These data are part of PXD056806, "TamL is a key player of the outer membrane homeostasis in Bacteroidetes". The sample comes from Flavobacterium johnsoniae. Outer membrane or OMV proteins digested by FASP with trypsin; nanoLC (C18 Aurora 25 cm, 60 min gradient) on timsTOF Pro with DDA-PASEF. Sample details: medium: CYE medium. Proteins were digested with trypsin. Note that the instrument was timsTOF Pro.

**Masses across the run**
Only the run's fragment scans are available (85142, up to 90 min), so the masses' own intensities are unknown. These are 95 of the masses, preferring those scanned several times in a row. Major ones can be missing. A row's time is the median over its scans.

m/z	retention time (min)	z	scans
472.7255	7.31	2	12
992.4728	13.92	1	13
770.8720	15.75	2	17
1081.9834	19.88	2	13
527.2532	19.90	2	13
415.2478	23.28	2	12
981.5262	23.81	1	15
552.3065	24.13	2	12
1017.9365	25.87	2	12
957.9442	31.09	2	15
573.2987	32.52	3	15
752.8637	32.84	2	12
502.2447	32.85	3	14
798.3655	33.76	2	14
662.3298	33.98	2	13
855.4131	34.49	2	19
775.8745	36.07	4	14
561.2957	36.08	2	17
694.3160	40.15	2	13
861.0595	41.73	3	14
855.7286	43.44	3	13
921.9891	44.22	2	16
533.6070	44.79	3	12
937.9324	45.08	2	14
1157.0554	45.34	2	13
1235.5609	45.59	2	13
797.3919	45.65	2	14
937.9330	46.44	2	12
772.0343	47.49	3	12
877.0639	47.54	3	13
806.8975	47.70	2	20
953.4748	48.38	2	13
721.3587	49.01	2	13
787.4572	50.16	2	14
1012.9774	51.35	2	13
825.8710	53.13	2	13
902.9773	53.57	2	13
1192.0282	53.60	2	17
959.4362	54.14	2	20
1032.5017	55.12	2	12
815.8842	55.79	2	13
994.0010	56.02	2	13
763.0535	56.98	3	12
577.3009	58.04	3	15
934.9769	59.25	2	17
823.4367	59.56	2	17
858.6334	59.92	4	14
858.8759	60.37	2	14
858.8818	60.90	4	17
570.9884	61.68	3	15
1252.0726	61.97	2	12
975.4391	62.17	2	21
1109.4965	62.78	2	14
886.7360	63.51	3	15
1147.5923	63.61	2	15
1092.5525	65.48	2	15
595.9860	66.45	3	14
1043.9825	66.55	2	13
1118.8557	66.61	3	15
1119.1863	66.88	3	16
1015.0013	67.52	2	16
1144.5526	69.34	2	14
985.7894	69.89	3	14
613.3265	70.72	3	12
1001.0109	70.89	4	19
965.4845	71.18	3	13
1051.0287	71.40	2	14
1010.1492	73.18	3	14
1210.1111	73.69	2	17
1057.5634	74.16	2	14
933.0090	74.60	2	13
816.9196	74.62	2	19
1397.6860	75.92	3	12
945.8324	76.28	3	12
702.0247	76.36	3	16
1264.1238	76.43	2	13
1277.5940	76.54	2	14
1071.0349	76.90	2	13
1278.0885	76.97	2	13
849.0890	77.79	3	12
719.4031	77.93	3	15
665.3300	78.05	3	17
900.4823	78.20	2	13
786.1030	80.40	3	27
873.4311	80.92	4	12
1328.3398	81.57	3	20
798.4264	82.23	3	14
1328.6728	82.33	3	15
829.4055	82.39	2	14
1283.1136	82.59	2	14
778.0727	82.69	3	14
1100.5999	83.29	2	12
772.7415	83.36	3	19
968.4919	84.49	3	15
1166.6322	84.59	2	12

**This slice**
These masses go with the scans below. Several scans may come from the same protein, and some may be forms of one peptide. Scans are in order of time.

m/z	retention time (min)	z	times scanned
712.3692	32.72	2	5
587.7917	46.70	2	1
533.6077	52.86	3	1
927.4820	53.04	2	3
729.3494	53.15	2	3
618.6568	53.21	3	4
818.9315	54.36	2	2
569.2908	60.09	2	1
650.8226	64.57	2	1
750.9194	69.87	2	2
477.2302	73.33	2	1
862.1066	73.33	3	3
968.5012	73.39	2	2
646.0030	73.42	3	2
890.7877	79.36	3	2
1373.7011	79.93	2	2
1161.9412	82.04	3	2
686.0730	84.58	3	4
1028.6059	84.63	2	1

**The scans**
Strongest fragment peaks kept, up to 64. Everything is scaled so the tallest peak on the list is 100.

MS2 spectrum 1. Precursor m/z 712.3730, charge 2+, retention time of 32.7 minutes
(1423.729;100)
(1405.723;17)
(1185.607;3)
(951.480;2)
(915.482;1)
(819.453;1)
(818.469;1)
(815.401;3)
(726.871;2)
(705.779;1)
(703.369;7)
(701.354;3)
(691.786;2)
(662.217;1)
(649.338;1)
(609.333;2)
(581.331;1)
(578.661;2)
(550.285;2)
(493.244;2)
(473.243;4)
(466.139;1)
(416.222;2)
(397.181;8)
Fragment annotation: no ion series assigned
Assignment: not identified

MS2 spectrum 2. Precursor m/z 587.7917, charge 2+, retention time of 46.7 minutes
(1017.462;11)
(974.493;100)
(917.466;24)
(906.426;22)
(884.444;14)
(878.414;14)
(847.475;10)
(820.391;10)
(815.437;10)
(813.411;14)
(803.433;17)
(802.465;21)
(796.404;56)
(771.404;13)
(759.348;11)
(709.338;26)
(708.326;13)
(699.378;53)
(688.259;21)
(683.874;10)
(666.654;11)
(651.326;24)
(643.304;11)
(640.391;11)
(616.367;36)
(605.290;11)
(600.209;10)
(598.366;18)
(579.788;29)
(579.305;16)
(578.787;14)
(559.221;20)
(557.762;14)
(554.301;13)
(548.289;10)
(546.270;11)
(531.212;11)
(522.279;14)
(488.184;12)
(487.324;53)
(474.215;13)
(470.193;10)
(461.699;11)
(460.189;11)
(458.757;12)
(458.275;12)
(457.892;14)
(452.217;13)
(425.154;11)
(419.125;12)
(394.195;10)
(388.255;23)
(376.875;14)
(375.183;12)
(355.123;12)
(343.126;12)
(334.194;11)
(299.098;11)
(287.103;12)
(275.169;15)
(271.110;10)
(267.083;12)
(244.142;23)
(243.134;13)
Fragment annotation: y(2) (275.169); b(4)-H2O (355.123); y(3) (388.255); y(4) (487.324); b(5) (559.221); parent-H2O^2 (578.787); y(5) (616.367); b(6) (688.259); y(7) (917.466); y(8) (974.493)
Assignment: AEGDWEVLQK
Conf.: 99%
Source protein: Aconitase (SAMN05444388_11335, A0A1M5U7Q9)

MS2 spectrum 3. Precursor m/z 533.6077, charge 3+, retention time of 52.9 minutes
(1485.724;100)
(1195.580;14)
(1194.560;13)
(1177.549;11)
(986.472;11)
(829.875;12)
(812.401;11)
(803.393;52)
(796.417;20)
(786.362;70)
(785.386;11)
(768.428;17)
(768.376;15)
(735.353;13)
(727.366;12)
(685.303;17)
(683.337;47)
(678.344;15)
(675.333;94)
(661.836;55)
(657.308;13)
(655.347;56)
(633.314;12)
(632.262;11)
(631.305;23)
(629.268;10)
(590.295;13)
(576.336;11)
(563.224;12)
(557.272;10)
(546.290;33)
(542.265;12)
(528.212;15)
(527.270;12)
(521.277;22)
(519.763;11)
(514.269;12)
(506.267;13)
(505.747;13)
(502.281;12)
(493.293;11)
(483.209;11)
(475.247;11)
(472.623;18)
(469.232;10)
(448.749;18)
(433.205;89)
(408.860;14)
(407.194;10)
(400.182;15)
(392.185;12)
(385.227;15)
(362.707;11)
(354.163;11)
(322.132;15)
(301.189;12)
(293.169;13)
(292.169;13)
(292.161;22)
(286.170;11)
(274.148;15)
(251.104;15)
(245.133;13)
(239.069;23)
Fragment annotation: internal DYI (392.185); internal YKD (407.194); y(3) (433.205); b(8)^2 (527.270); y(4) (546.290); a(5) (655.347); y(10)^2 (661.836); y(5) (675.333); b(5) (683.337); a(6) (768.428); y(6)-H2O (785.386); y(6)-NH3 (786.362); b(6) (796.417); y(6) (803.393); y(9)-NH3 (1177.549); y(9) (1194.560); y(11) (1485.724)
Assignment: IYKDYIQEIEER
Conf.: 99%
Source protein: Aconitase (SAMN05444388_11335, A0A1M5U7Q9)

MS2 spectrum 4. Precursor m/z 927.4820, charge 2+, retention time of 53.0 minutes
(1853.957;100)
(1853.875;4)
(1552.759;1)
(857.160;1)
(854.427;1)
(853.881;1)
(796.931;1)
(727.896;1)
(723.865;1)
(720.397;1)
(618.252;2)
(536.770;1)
Fragment annotation: b(5) (618.252); b(15)^2 (854.427); parent (1853.957)
Assignment: YTHDTIRPLSFYGGVK
Conf.: 60%
Source protein: Aconitase (SAMN05444388_11335, A0A1M5U7Q9), if the peptide is right

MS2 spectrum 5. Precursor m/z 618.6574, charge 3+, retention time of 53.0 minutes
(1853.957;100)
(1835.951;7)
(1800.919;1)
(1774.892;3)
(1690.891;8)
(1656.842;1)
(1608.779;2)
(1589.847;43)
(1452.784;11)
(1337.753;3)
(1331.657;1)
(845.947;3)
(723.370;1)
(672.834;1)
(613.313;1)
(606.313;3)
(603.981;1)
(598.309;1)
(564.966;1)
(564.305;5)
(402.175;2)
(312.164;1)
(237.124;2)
Fragment annotation: a(2) (237.124); b(3) (402.175); y(15)^3 (564.305); y(15)^2 (845.947); b(11) (1331.657); y(12) (1337.753); y(13) (1452.784); y(14) (1589.847); b(14) (1608.779); y(15) (1690.891); parent (1853.957)
Assignment: YTHDTIRPLSFYGGVK
Conf.: 90%
Source protein: Aconitase (SAMN05444388_11335, A0A1M5U7Q9)

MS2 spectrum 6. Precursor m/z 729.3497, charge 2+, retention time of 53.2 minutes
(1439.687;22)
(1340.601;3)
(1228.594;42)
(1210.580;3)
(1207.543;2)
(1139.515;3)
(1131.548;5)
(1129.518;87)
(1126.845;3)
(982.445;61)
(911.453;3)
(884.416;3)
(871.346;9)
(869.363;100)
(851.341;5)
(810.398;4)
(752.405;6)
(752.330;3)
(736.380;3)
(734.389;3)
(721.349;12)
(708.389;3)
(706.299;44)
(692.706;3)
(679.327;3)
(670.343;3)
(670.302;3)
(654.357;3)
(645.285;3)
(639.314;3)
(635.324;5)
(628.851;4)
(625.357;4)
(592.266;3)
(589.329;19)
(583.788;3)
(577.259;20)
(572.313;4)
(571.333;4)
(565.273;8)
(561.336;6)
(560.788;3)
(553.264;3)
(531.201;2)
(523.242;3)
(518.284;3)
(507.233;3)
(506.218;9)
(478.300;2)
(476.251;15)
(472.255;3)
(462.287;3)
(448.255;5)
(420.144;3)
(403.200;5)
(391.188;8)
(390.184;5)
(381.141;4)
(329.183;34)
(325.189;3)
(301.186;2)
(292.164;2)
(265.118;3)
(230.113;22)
Fragment annotation: b(2) (230.113); a(3) (301.186); b(3) (329.183); y(3) (391.188); a(4) (448.255); b(4) (476.251); y(4) (506.218); internal FLYE (553.264); a(5) (561.336); y(9)^2 (565.273); b(5)-H2O (571.333); b(5)-NH3 (572.313); y(5) (577.259); b(5) (589.329); y(11)-NH3^2 (670.302); y(6) (706.299); b(6)-H2O (734.389); b(6) (752.405); y(7)-H2O (851.341); y(7) (869.363); y(8) (982.445); y(9) (1129.518); y(10)-H2O (1210.580); y(10) (1228.594)
Assignment: TQVFLYEADTDR
Conf.: 99%
Source protein: Aconitase (SAMN05444388_11335, A0A1M5U7Q9)

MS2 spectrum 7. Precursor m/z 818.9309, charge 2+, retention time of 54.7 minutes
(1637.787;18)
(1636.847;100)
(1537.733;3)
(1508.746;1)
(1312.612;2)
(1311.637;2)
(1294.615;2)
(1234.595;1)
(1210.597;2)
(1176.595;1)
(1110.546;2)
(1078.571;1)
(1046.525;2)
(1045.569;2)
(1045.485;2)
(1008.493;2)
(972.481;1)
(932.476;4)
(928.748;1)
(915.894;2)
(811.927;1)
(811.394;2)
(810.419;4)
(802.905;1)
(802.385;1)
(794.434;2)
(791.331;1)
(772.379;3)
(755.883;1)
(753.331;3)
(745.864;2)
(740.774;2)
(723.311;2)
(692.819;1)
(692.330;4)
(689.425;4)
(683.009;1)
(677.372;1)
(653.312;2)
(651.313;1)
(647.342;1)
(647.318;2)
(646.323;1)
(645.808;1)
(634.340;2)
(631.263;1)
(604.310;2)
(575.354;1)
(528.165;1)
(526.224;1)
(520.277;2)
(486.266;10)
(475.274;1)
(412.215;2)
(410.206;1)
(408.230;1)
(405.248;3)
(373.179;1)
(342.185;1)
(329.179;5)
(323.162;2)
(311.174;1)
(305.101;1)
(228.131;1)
Fragment annotation: b(3) (405.248); b(4) (520.277); b(11)^2 (645.808); b(6) (692.330); b(13)^2 (745.864); b(7)-H2O (802.385); parent-NH3^2 (810.419); b(9)-NH3 (1045.485); y(13) (1508.746); parent (1636.847)
Assignment: KLYN[+0.9840]GDQELIDISK
Conf.: 30%
Source protein: Aconitase (SAMN05444388_11335, A0A1M5U7Q9), if the peptide is right

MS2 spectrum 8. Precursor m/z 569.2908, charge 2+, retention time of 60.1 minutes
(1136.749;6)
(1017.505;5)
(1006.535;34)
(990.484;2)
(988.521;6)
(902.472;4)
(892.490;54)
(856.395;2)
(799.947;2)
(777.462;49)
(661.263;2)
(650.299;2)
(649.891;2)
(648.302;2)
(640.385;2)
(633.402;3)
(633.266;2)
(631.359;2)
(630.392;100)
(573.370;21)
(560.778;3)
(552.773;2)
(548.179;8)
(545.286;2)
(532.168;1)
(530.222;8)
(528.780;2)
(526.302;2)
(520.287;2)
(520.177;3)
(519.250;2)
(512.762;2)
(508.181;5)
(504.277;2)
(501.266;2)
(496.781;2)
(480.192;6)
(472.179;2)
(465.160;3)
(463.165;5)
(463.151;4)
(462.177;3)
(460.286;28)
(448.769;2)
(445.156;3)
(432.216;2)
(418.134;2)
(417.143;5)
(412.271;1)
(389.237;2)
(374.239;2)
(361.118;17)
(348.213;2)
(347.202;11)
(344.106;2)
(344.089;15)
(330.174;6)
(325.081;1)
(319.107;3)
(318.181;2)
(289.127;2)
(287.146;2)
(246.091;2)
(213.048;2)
Fragment annotation: b(2) (246.091); internal FGL (318.181); y(3)-NH3 (330.174); b(3)-NH3 (344.089); y(3) (347.202); b(3) (361.118); y(7)^2 (389.237); y(4) (460.286); a(4) (480.192); b(4) (508.181); b(5)-NH3 (548.179); parent-NH3^2 (560.778); y(5) (573.370); y(6) (630.392); b(6)-NH3 (661.263); y(7) (777.462); y(8) (892.490); y(9)-H2O (988.521); y(9) (1006.535)
Assignment: MNDFGLITAR
Conf.: 99%
Source protein: Aconitase (SAMN05444388_11335, A0A1M5U7Q9)

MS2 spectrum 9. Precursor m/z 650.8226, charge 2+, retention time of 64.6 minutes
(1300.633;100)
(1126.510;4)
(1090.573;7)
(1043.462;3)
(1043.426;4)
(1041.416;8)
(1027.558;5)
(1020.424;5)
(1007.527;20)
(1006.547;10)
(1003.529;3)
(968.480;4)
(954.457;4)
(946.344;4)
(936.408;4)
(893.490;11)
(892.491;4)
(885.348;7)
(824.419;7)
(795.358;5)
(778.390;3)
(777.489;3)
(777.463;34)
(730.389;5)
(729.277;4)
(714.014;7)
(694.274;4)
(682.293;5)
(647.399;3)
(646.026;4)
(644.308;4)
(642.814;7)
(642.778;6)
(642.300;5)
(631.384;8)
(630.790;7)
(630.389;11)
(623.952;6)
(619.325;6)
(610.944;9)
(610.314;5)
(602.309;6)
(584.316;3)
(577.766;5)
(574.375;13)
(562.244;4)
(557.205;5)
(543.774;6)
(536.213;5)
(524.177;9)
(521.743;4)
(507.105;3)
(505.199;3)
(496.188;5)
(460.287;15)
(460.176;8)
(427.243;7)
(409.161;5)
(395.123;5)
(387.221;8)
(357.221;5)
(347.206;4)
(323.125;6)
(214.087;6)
Against scan 8, this peptide measures about 163.06 Da heavier. Shared peaks include that scan's y(3), y(4), y(6), y(7), y(8) and y(9). Moved by the same mass: scan 8's b(2) to 409.161 (b(3) here), b(3) to 524.177 (b(4) here).
Fragment annotation: y(3) (347.206); b(3) (409.161); y(4) (460.287); a(4) (496.188); b(4) (524.177); y(6) (630.389); parent-NH3^2 (642.300); y(7) (777.463); y(8) (892.491); b(8) (954.457); y(9) (1006.547); b(10) (1126.510); parent (1300.633)
Assignment: FM[+15.9949]NDFGLITAR
Conf.: 99%
Source protein: Aconitase (SAMN05444388_11335, A0A1M5U7Q9)

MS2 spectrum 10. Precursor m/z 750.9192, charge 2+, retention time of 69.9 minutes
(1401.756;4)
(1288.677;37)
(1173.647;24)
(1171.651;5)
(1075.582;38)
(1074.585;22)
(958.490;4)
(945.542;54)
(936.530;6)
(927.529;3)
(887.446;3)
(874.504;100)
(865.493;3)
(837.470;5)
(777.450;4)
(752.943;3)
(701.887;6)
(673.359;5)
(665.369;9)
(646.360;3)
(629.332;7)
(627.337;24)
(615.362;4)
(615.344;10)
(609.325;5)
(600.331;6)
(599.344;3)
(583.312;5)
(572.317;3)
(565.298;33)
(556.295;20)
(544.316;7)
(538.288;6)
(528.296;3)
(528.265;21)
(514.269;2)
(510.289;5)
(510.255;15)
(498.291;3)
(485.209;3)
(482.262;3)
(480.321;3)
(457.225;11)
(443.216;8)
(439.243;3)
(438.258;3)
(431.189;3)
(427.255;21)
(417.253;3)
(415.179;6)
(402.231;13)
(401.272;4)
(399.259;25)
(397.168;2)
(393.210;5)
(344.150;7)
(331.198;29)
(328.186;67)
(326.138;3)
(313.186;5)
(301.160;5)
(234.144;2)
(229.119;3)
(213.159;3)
Fragment annotation: b(2) (213.159); internal LD (229.119); y(2) (234.144); y(3)-H2O (313.186); b(3) (328.186); y(3) (331.198); a(4) (399.259); y(4) (402.231); internal DVEA (415.179); b(4) (427.255); internal LDVE (457.225); b(5)-H2O (538.288); b(5) (556.295); y(5) (565.298); b(6)-H2O (609.325); b(6) (627.337); y(6)-H2O (646.360); y(7) (777.450); b(8) (837.470); y(8) (874.504); y(9)-H2O (927.529); b(9) (936.530); y(9) (945.542); y(10) (1074.585); y(11) (1173.647); y(12) (1288.677); y(13) (1401.756)
Assignment: VLDVEAPLVYAPSK
Conf.: 99%
Source protein: Aconitase (SAMN05444388_11335, A0A1M5U7Q9)

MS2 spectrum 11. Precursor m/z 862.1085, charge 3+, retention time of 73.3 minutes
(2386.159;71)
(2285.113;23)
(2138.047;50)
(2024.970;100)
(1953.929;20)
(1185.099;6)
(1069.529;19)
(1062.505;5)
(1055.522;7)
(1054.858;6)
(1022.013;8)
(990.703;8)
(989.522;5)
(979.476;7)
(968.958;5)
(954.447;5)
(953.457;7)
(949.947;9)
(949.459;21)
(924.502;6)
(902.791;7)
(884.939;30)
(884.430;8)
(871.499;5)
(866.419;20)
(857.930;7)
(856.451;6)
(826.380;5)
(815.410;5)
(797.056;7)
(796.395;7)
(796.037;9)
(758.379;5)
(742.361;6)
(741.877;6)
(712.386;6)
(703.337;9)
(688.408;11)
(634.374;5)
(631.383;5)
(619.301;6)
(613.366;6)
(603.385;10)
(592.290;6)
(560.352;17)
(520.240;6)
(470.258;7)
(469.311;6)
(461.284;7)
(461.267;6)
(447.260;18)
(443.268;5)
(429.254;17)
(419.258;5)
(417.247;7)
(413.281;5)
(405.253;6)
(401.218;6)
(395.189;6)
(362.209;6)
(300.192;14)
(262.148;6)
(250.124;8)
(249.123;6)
Fragment annotation: internal TF (249.123); y(2) (262.148); b(3) (300.192); internal TFI (362.209); b(4)-H2O (429.254); b(4) (447.260); b(5) (560.352); a(6) (603.385); b(6)-H2O (613.366); b(6) (631.383); b(7) (688.408); y(14)^2 (741.877); b(9)-H2O (856.451); y(8) (866.419); y(17)^2 (884.430); y(9) (953.457); y(19)-NH3^2 (968.958); y(21)^2 (1069.529); y(19) (1953.929); y(20) (2024.970); y(21) (2138.047); y(22) (2285.113); y(23) (2386.159)
Assignment: VVTFIAGEGDISTDLLSPGNQAHSR
Conf.: 90%
Source protein: Aconitase (SAMN05444388_11335, A0A1M5U7Q9)

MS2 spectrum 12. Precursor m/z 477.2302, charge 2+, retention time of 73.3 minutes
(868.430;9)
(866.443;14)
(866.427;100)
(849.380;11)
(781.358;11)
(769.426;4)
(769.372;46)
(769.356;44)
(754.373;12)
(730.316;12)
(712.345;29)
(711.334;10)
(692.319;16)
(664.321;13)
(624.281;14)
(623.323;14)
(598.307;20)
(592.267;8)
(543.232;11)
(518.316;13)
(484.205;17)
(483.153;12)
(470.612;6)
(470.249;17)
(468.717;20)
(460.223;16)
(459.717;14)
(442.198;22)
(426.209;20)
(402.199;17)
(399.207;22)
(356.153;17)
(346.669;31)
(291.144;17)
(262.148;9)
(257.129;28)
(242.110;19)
Fragment annotation: b(3) (242.110); y(2) (262.148); y(5)-NH3^2 (291.144); b(4) (356.153); y(3) (399.207); parent-NH3^2 (468.717); y(4) (470.249); y(5) (598.307); b(7) (692.319); y(6) (712.345); y(7) (769.372); y(8)-NH3 (849.380); y(8) (866.427)
Assignment: SPGNQAHSR
Conf.: 99%
Source protein: Aconitase (SAMN05444388_11335, A0A1M5U7Q9)

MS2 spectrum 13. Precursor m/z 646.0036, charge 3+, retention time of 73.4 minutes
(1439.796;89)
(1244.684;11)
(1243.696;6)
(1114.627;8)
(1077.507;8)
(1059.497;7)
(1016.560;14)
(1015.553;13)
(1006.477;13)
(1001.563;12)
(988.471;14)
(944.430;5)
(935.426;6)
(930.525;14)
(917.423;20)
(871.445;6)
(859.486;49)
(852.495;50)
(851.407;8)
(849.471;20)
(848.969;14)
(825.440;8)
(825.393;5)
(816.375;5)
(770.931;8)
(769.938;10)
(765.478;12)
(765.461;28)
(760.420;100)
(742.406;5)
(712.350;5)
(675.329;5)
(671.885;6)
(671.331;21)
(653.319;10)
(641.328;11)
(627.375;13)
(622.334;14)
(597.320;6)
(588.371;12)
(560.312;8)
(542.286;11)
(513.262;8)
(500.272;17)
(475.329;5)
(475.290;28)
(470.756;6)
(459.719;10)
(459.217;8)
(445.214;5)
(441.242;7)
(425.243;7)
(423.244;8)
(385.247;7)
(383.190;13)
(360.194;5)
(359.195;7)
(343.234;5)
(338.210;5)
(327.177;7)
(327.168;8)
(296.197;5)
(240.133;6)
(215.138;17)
Fragment annotation: y(3)-H2O (343.234); y(4) (475.290); b(5) (542.286); y(5) (588.371); y(6)-H2O (627.375); b(6)-H2O (653.319); b(6) (671.331); y(7)-H2O (742.406); y(7) (760.420); b(7)-H2O (816.375); y(8) (859.486); b(8)-H2O (917.423); y(9) (930.525); b(8) (935.426); b(9)-H2O (988.471); y(10) (1001.563); b(9) (1006.477); b(10)-H2O (1059.497); b(10) (1077.507)
Assignment: TPTIEEYTAAVDGINLTK
Conf.: 90%
Source protein: Aconitase (SAMN05444388_11335, A0A1M5U7Q9)

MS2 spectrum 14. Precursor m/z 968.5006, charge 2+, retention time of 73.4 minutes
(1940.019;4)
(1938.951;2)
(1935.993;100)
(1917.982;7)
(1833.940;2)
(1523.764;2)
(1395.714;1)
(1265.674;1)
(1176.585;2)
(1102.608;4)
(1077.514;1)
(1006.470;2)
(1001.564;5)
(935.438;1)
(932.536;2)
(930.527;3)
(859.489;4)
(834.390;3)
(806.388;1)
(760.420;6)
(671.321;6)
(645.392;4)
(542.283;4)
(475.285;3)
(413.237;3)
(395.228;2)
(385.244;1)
The same neutral mass as scan 13, in a different charge state and at about the same time. Recurring here: scan 13's b(8), b(9), b(10), y(4), y(7), y(8), y(9) and y(10).
Fragment annotation: a(4) (385.244); b(4)-H2O (395.228); b(4) (413.237); y(4) (475.285); b(5) (542.283); y(6) (645.392); b(6) (671.321); y(7) (760.420); b(7) (834.390); y(8) (859.489); y(9) (930.527); b(8) (935.438); y(10) (1001.564); b(9) (1006.470); b(10) (1077.514); y(11) (1102.608); b(11) (1176.585); y(12) (1265.674); y(14) (1523.764); parent (1935.993)
Assignment: TPTIEEYTAAVDGINLTK
Conf.: 99%
Source protein: Aconitase (SAMN05444388_11335, A0A1M5U7Q9)

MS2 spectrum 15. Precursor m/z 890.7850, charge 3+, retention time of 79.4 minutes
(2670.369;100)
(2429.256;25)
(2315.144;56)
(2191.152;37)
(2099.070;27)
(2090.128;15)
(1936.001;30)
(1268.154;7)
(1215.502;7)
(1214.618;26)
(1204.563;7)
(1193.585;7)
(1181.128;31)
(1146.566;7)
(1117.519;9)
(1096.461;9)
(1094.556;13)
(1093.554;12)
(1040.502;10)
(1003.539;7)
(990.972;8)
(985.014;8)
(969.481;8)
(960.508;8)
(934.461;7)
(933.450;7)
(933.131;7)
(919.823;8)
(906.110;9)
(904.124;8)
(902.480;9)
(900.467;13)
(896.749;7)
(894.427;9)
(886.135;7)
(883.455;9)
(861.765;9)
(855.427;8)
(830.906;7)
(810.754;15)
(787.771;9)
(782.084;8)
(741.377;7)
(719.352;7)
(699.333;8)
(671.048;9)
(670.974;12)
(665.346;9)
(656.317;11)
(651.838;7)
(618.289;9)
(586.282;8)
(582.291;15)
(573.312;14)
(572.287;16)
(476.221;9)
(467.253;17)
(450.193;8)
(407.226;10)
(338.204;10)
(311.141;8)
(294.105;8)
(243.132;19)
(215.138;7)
Fragment annotation: a(2) (215.138); b(2) (243.132); b(3)-H2O (338.204); b(4)-H2O (467.253); b(5) (572.287); y(8) (900.467); y(19)^2 (1093.554); y(21)^2 (1214.618); y(17) (1936.001); y(18) (2099.070); y(20) (2315.144); parent (2670.369)
Assignment: EILESYAQAEFFTKLPEVADEIK
Conf.: 90%
Source protein: Aconitase (SAMN05444388_11335, A0A1M5U7Q9)

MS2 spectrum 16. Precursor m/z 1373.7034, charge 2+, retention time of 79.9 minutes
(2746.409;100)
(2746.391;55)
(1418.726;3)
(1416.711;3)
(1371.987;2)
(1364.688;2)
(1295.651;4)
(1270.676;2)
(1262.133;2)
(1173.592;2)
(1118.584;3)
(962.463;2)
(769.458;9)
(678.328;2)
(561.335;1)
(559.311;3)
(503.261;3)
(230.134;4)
Fragment annotation: b(6) (503.261); y(5) (559.311); y(7) (769.458); b(11) (962.463); y(27)^2 (1295.651); parent-H2O^2 (1364.688); y(14) (1416.711); parent (2746.409)
Assignment: GVAFGADSGTVALALATGEASMPIPESVK
Conf.: 60%
Source protein: Aconitase (SAMN05444388_11335, A0A1M5U7Q9), if the peptide is right

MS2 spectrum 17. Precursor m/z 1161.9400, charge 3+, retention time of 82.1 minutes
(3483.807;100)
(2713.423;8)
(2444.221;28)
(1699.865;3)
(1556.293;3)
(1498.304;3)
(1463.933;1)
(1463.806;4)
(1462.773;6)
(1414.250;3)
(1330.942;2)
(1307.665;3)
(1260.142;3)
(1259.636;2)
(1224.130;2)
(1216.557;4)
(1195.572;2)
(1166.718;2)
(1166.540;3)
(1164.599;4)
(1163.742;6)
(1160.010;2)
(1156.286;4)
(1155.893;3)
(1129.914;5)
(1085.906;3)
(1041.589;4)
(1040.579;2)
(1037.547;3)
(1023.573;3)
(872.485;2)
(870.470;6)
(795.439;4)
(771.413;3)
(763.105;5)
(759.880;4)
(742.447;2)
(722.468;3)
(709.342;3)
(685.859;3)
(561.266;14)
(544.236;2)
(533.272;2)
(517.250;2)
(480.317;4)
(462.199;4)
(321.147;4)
Fragment annotation: internal EFNA (462.199); internal PLVVA (480.317); a(5) (533.272); b(5)-NH3 (544.236); b(5) (561.266); b(7) (771.413); b(8) (870.470); b(10) (1040.579); y(29)^3 (1085.906); y(23)^2 (1307.665); y(21) (2444.221); y(24) (2713.423); parent (3483.807)
Assignment: VEFNAPLVVAPPTYNIVDELKAEGDWEVLQK
Conf.: 60%
Source protein: Aconitase (SAMN05444388_11335, A0A1M5U7Q9), if the peptide is right

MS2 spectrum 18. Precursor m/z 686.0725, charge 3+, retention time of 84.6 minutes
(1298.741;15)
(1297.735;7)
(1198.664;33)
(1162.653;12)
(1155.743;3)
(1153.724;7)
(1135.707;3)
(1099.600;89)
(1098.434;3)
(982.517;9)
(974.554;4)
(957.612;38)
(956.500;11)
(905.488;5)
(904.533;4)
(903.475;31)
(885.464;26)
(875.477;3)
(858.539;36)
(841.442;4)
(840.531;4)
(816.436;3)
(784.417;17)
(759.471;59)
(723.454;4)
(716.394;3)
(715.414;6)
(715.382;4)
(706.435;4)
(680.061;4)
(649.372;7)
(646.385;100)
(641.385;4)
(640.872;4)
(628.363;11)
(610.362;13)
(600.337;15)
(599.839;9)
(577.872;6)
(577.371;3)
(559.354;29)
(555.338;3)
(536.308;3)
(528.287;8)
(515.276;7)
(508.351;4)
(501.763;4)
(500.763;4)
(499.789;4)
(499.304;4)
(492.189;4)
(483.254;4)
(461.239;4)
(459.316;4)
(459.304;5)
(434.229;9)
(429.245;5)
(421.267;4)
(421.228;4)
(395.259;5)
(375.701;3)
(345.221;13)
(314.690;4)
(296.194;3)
Fragment annotation: internal PVV (296.194); b(6)^2 (314.690); y(3) (345.221); y(8)-NH3^2 (421.267); b(10)^2 (500.763); internal PVVVL (508.351); b(5) (515.276); y(5) (559.354); y(11)^2 (577.371); b(12)^2 (599.839); b(6)-H2O (610.362); b(6) (628.363); y(6) (646.385); b(13)^2 (649.372); parent-H2O^3 (680.061); y(7) (759.471); b(8)-H2O (784.417); y(8)-H2O (840.531); y(8) (858.539); a(9) (875.477); b(9)-H2O (885.464); b(9) (903.475); b(18)-NH3^2 (904.533); y(9) (957.612); b(10)-H2O (982.517); b(11) (1099.600); y(11)-H2O (1135.707); y(11) (1153.724); b(12) (1198.664); b(13) (1297.735)
Assignment: KGESLLSSTPVVVLSTILGR
Conf.: 99%
Source protein: Aconitase (SAMN05444388_11335, A0A1M5U7Q9)

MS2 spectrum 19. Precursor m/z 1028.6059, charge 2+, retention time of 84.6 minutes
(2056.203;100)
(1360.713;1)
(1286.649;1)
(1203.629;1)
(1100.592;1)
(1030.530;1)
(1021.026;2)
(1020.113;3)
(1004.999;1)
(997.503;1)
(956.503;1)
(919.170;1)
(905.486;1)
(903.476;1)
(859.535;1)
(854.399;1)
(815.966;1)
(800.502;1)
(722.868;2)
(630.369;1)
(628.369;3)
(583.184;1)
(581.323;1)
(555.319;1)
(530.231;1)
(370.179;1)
Fragment annotation: b(6) (628.369); b(9) (903.476); parent (2056.203)
Assignment: KGESLLSSTPVVVLSTILGR
Conf.: 60%
Source protein: Aconitase (SAMN05444388_11335, A0A1M5U7Q9), if the peptide is right

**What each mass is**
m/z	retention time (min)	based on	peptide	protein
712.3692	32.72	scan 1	unassigned	-
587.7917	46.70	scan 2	AEGDWEVLQK	Aconitase (A0A1M5U7Q9)
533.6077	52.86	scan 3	IYKDYIQEIEER	Aconitase (A0A1M5U7Q9)
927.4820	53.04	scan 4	YTHDTIRPLSFYGGVK (uncertain)	Aconitase (A0A1M5U7Q9), if the peptide is right
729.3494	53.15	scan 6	TQVFLYEADTDR	Aconitase (A0A1M5U7Q9)
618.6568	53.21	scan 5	YTHDTIRPLSFYGGVK	Aconitase (A0A1M5U7Q9)
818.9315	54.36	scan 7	KLYN[+0.9840]GDQELIDISK (only a guess)	Aconitase (A0A1M5U7Q9), if the peptide is right
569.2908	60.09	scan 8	MNDFGLITAR	Aconitase (A0A1M5U7Q9)
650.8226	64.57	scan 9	FM[+15.9949]NDFGLITAR	Aconitase (A0A1M5U7Q9)
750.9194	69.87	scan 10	VLDVEAPLVYAPSK	Aconitase (A0A1M5U7Q9)
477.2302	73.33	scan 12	SPGNQAHSR	Aconitase (A0A1M5U7Q9)
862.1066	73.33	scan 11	VVTFIAGEGDISTDLLSPGNQAHSR	Aconitase (A0A1M5U7Q9)
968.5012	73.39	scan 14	TPTIEEYTAAVDGINLTK	Aconitase (A0A1M5U7Q9)
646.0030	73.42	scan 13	TPTIEEYTAAVDGINLTK	Aconitase (A0A1M5U7Q9)
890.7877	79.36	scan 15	EILESYAQAEFFTKLPEVADEIK	Aconitase (A0A1M5U7Q9)
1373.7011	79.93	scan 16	GVAFGADSGTVALALATGEASMPIPESVK (uncertain)	Aconitase (A0A1M5U7Q9), if the peptide is right
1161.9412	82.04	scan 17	VEFNAPLVVAPPTYNIVDELKAEGDWEVLQK (uncertain)	Aconitase (A0A1M5U7Q9), if the peptide is right
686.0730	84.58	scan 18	KGESLLSSTPVVVLSTILGR	Aconitase (A0A1M5U7Q9)
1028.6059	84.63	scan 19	KGESLLSSTPVVVLSTILGR (uncertain)	Aconitase (A0A1M5U7Q9), if the peptide is right

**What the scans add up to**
- Scans 2, 3, 5, 6, 8, 9, 10, 11, 12, 13, 14, 15 and 18: 12 peptides of Aconitase (SAMN05444388_11335, A0A1M5U7Q9). These scans cover residues 3-14, 126-137, 151-198, 383-396, 492-502, 731-746, 801-810 and 876-913 of its 923 residues. Scans 4, 7, 16, 17 and 19 may belong here too.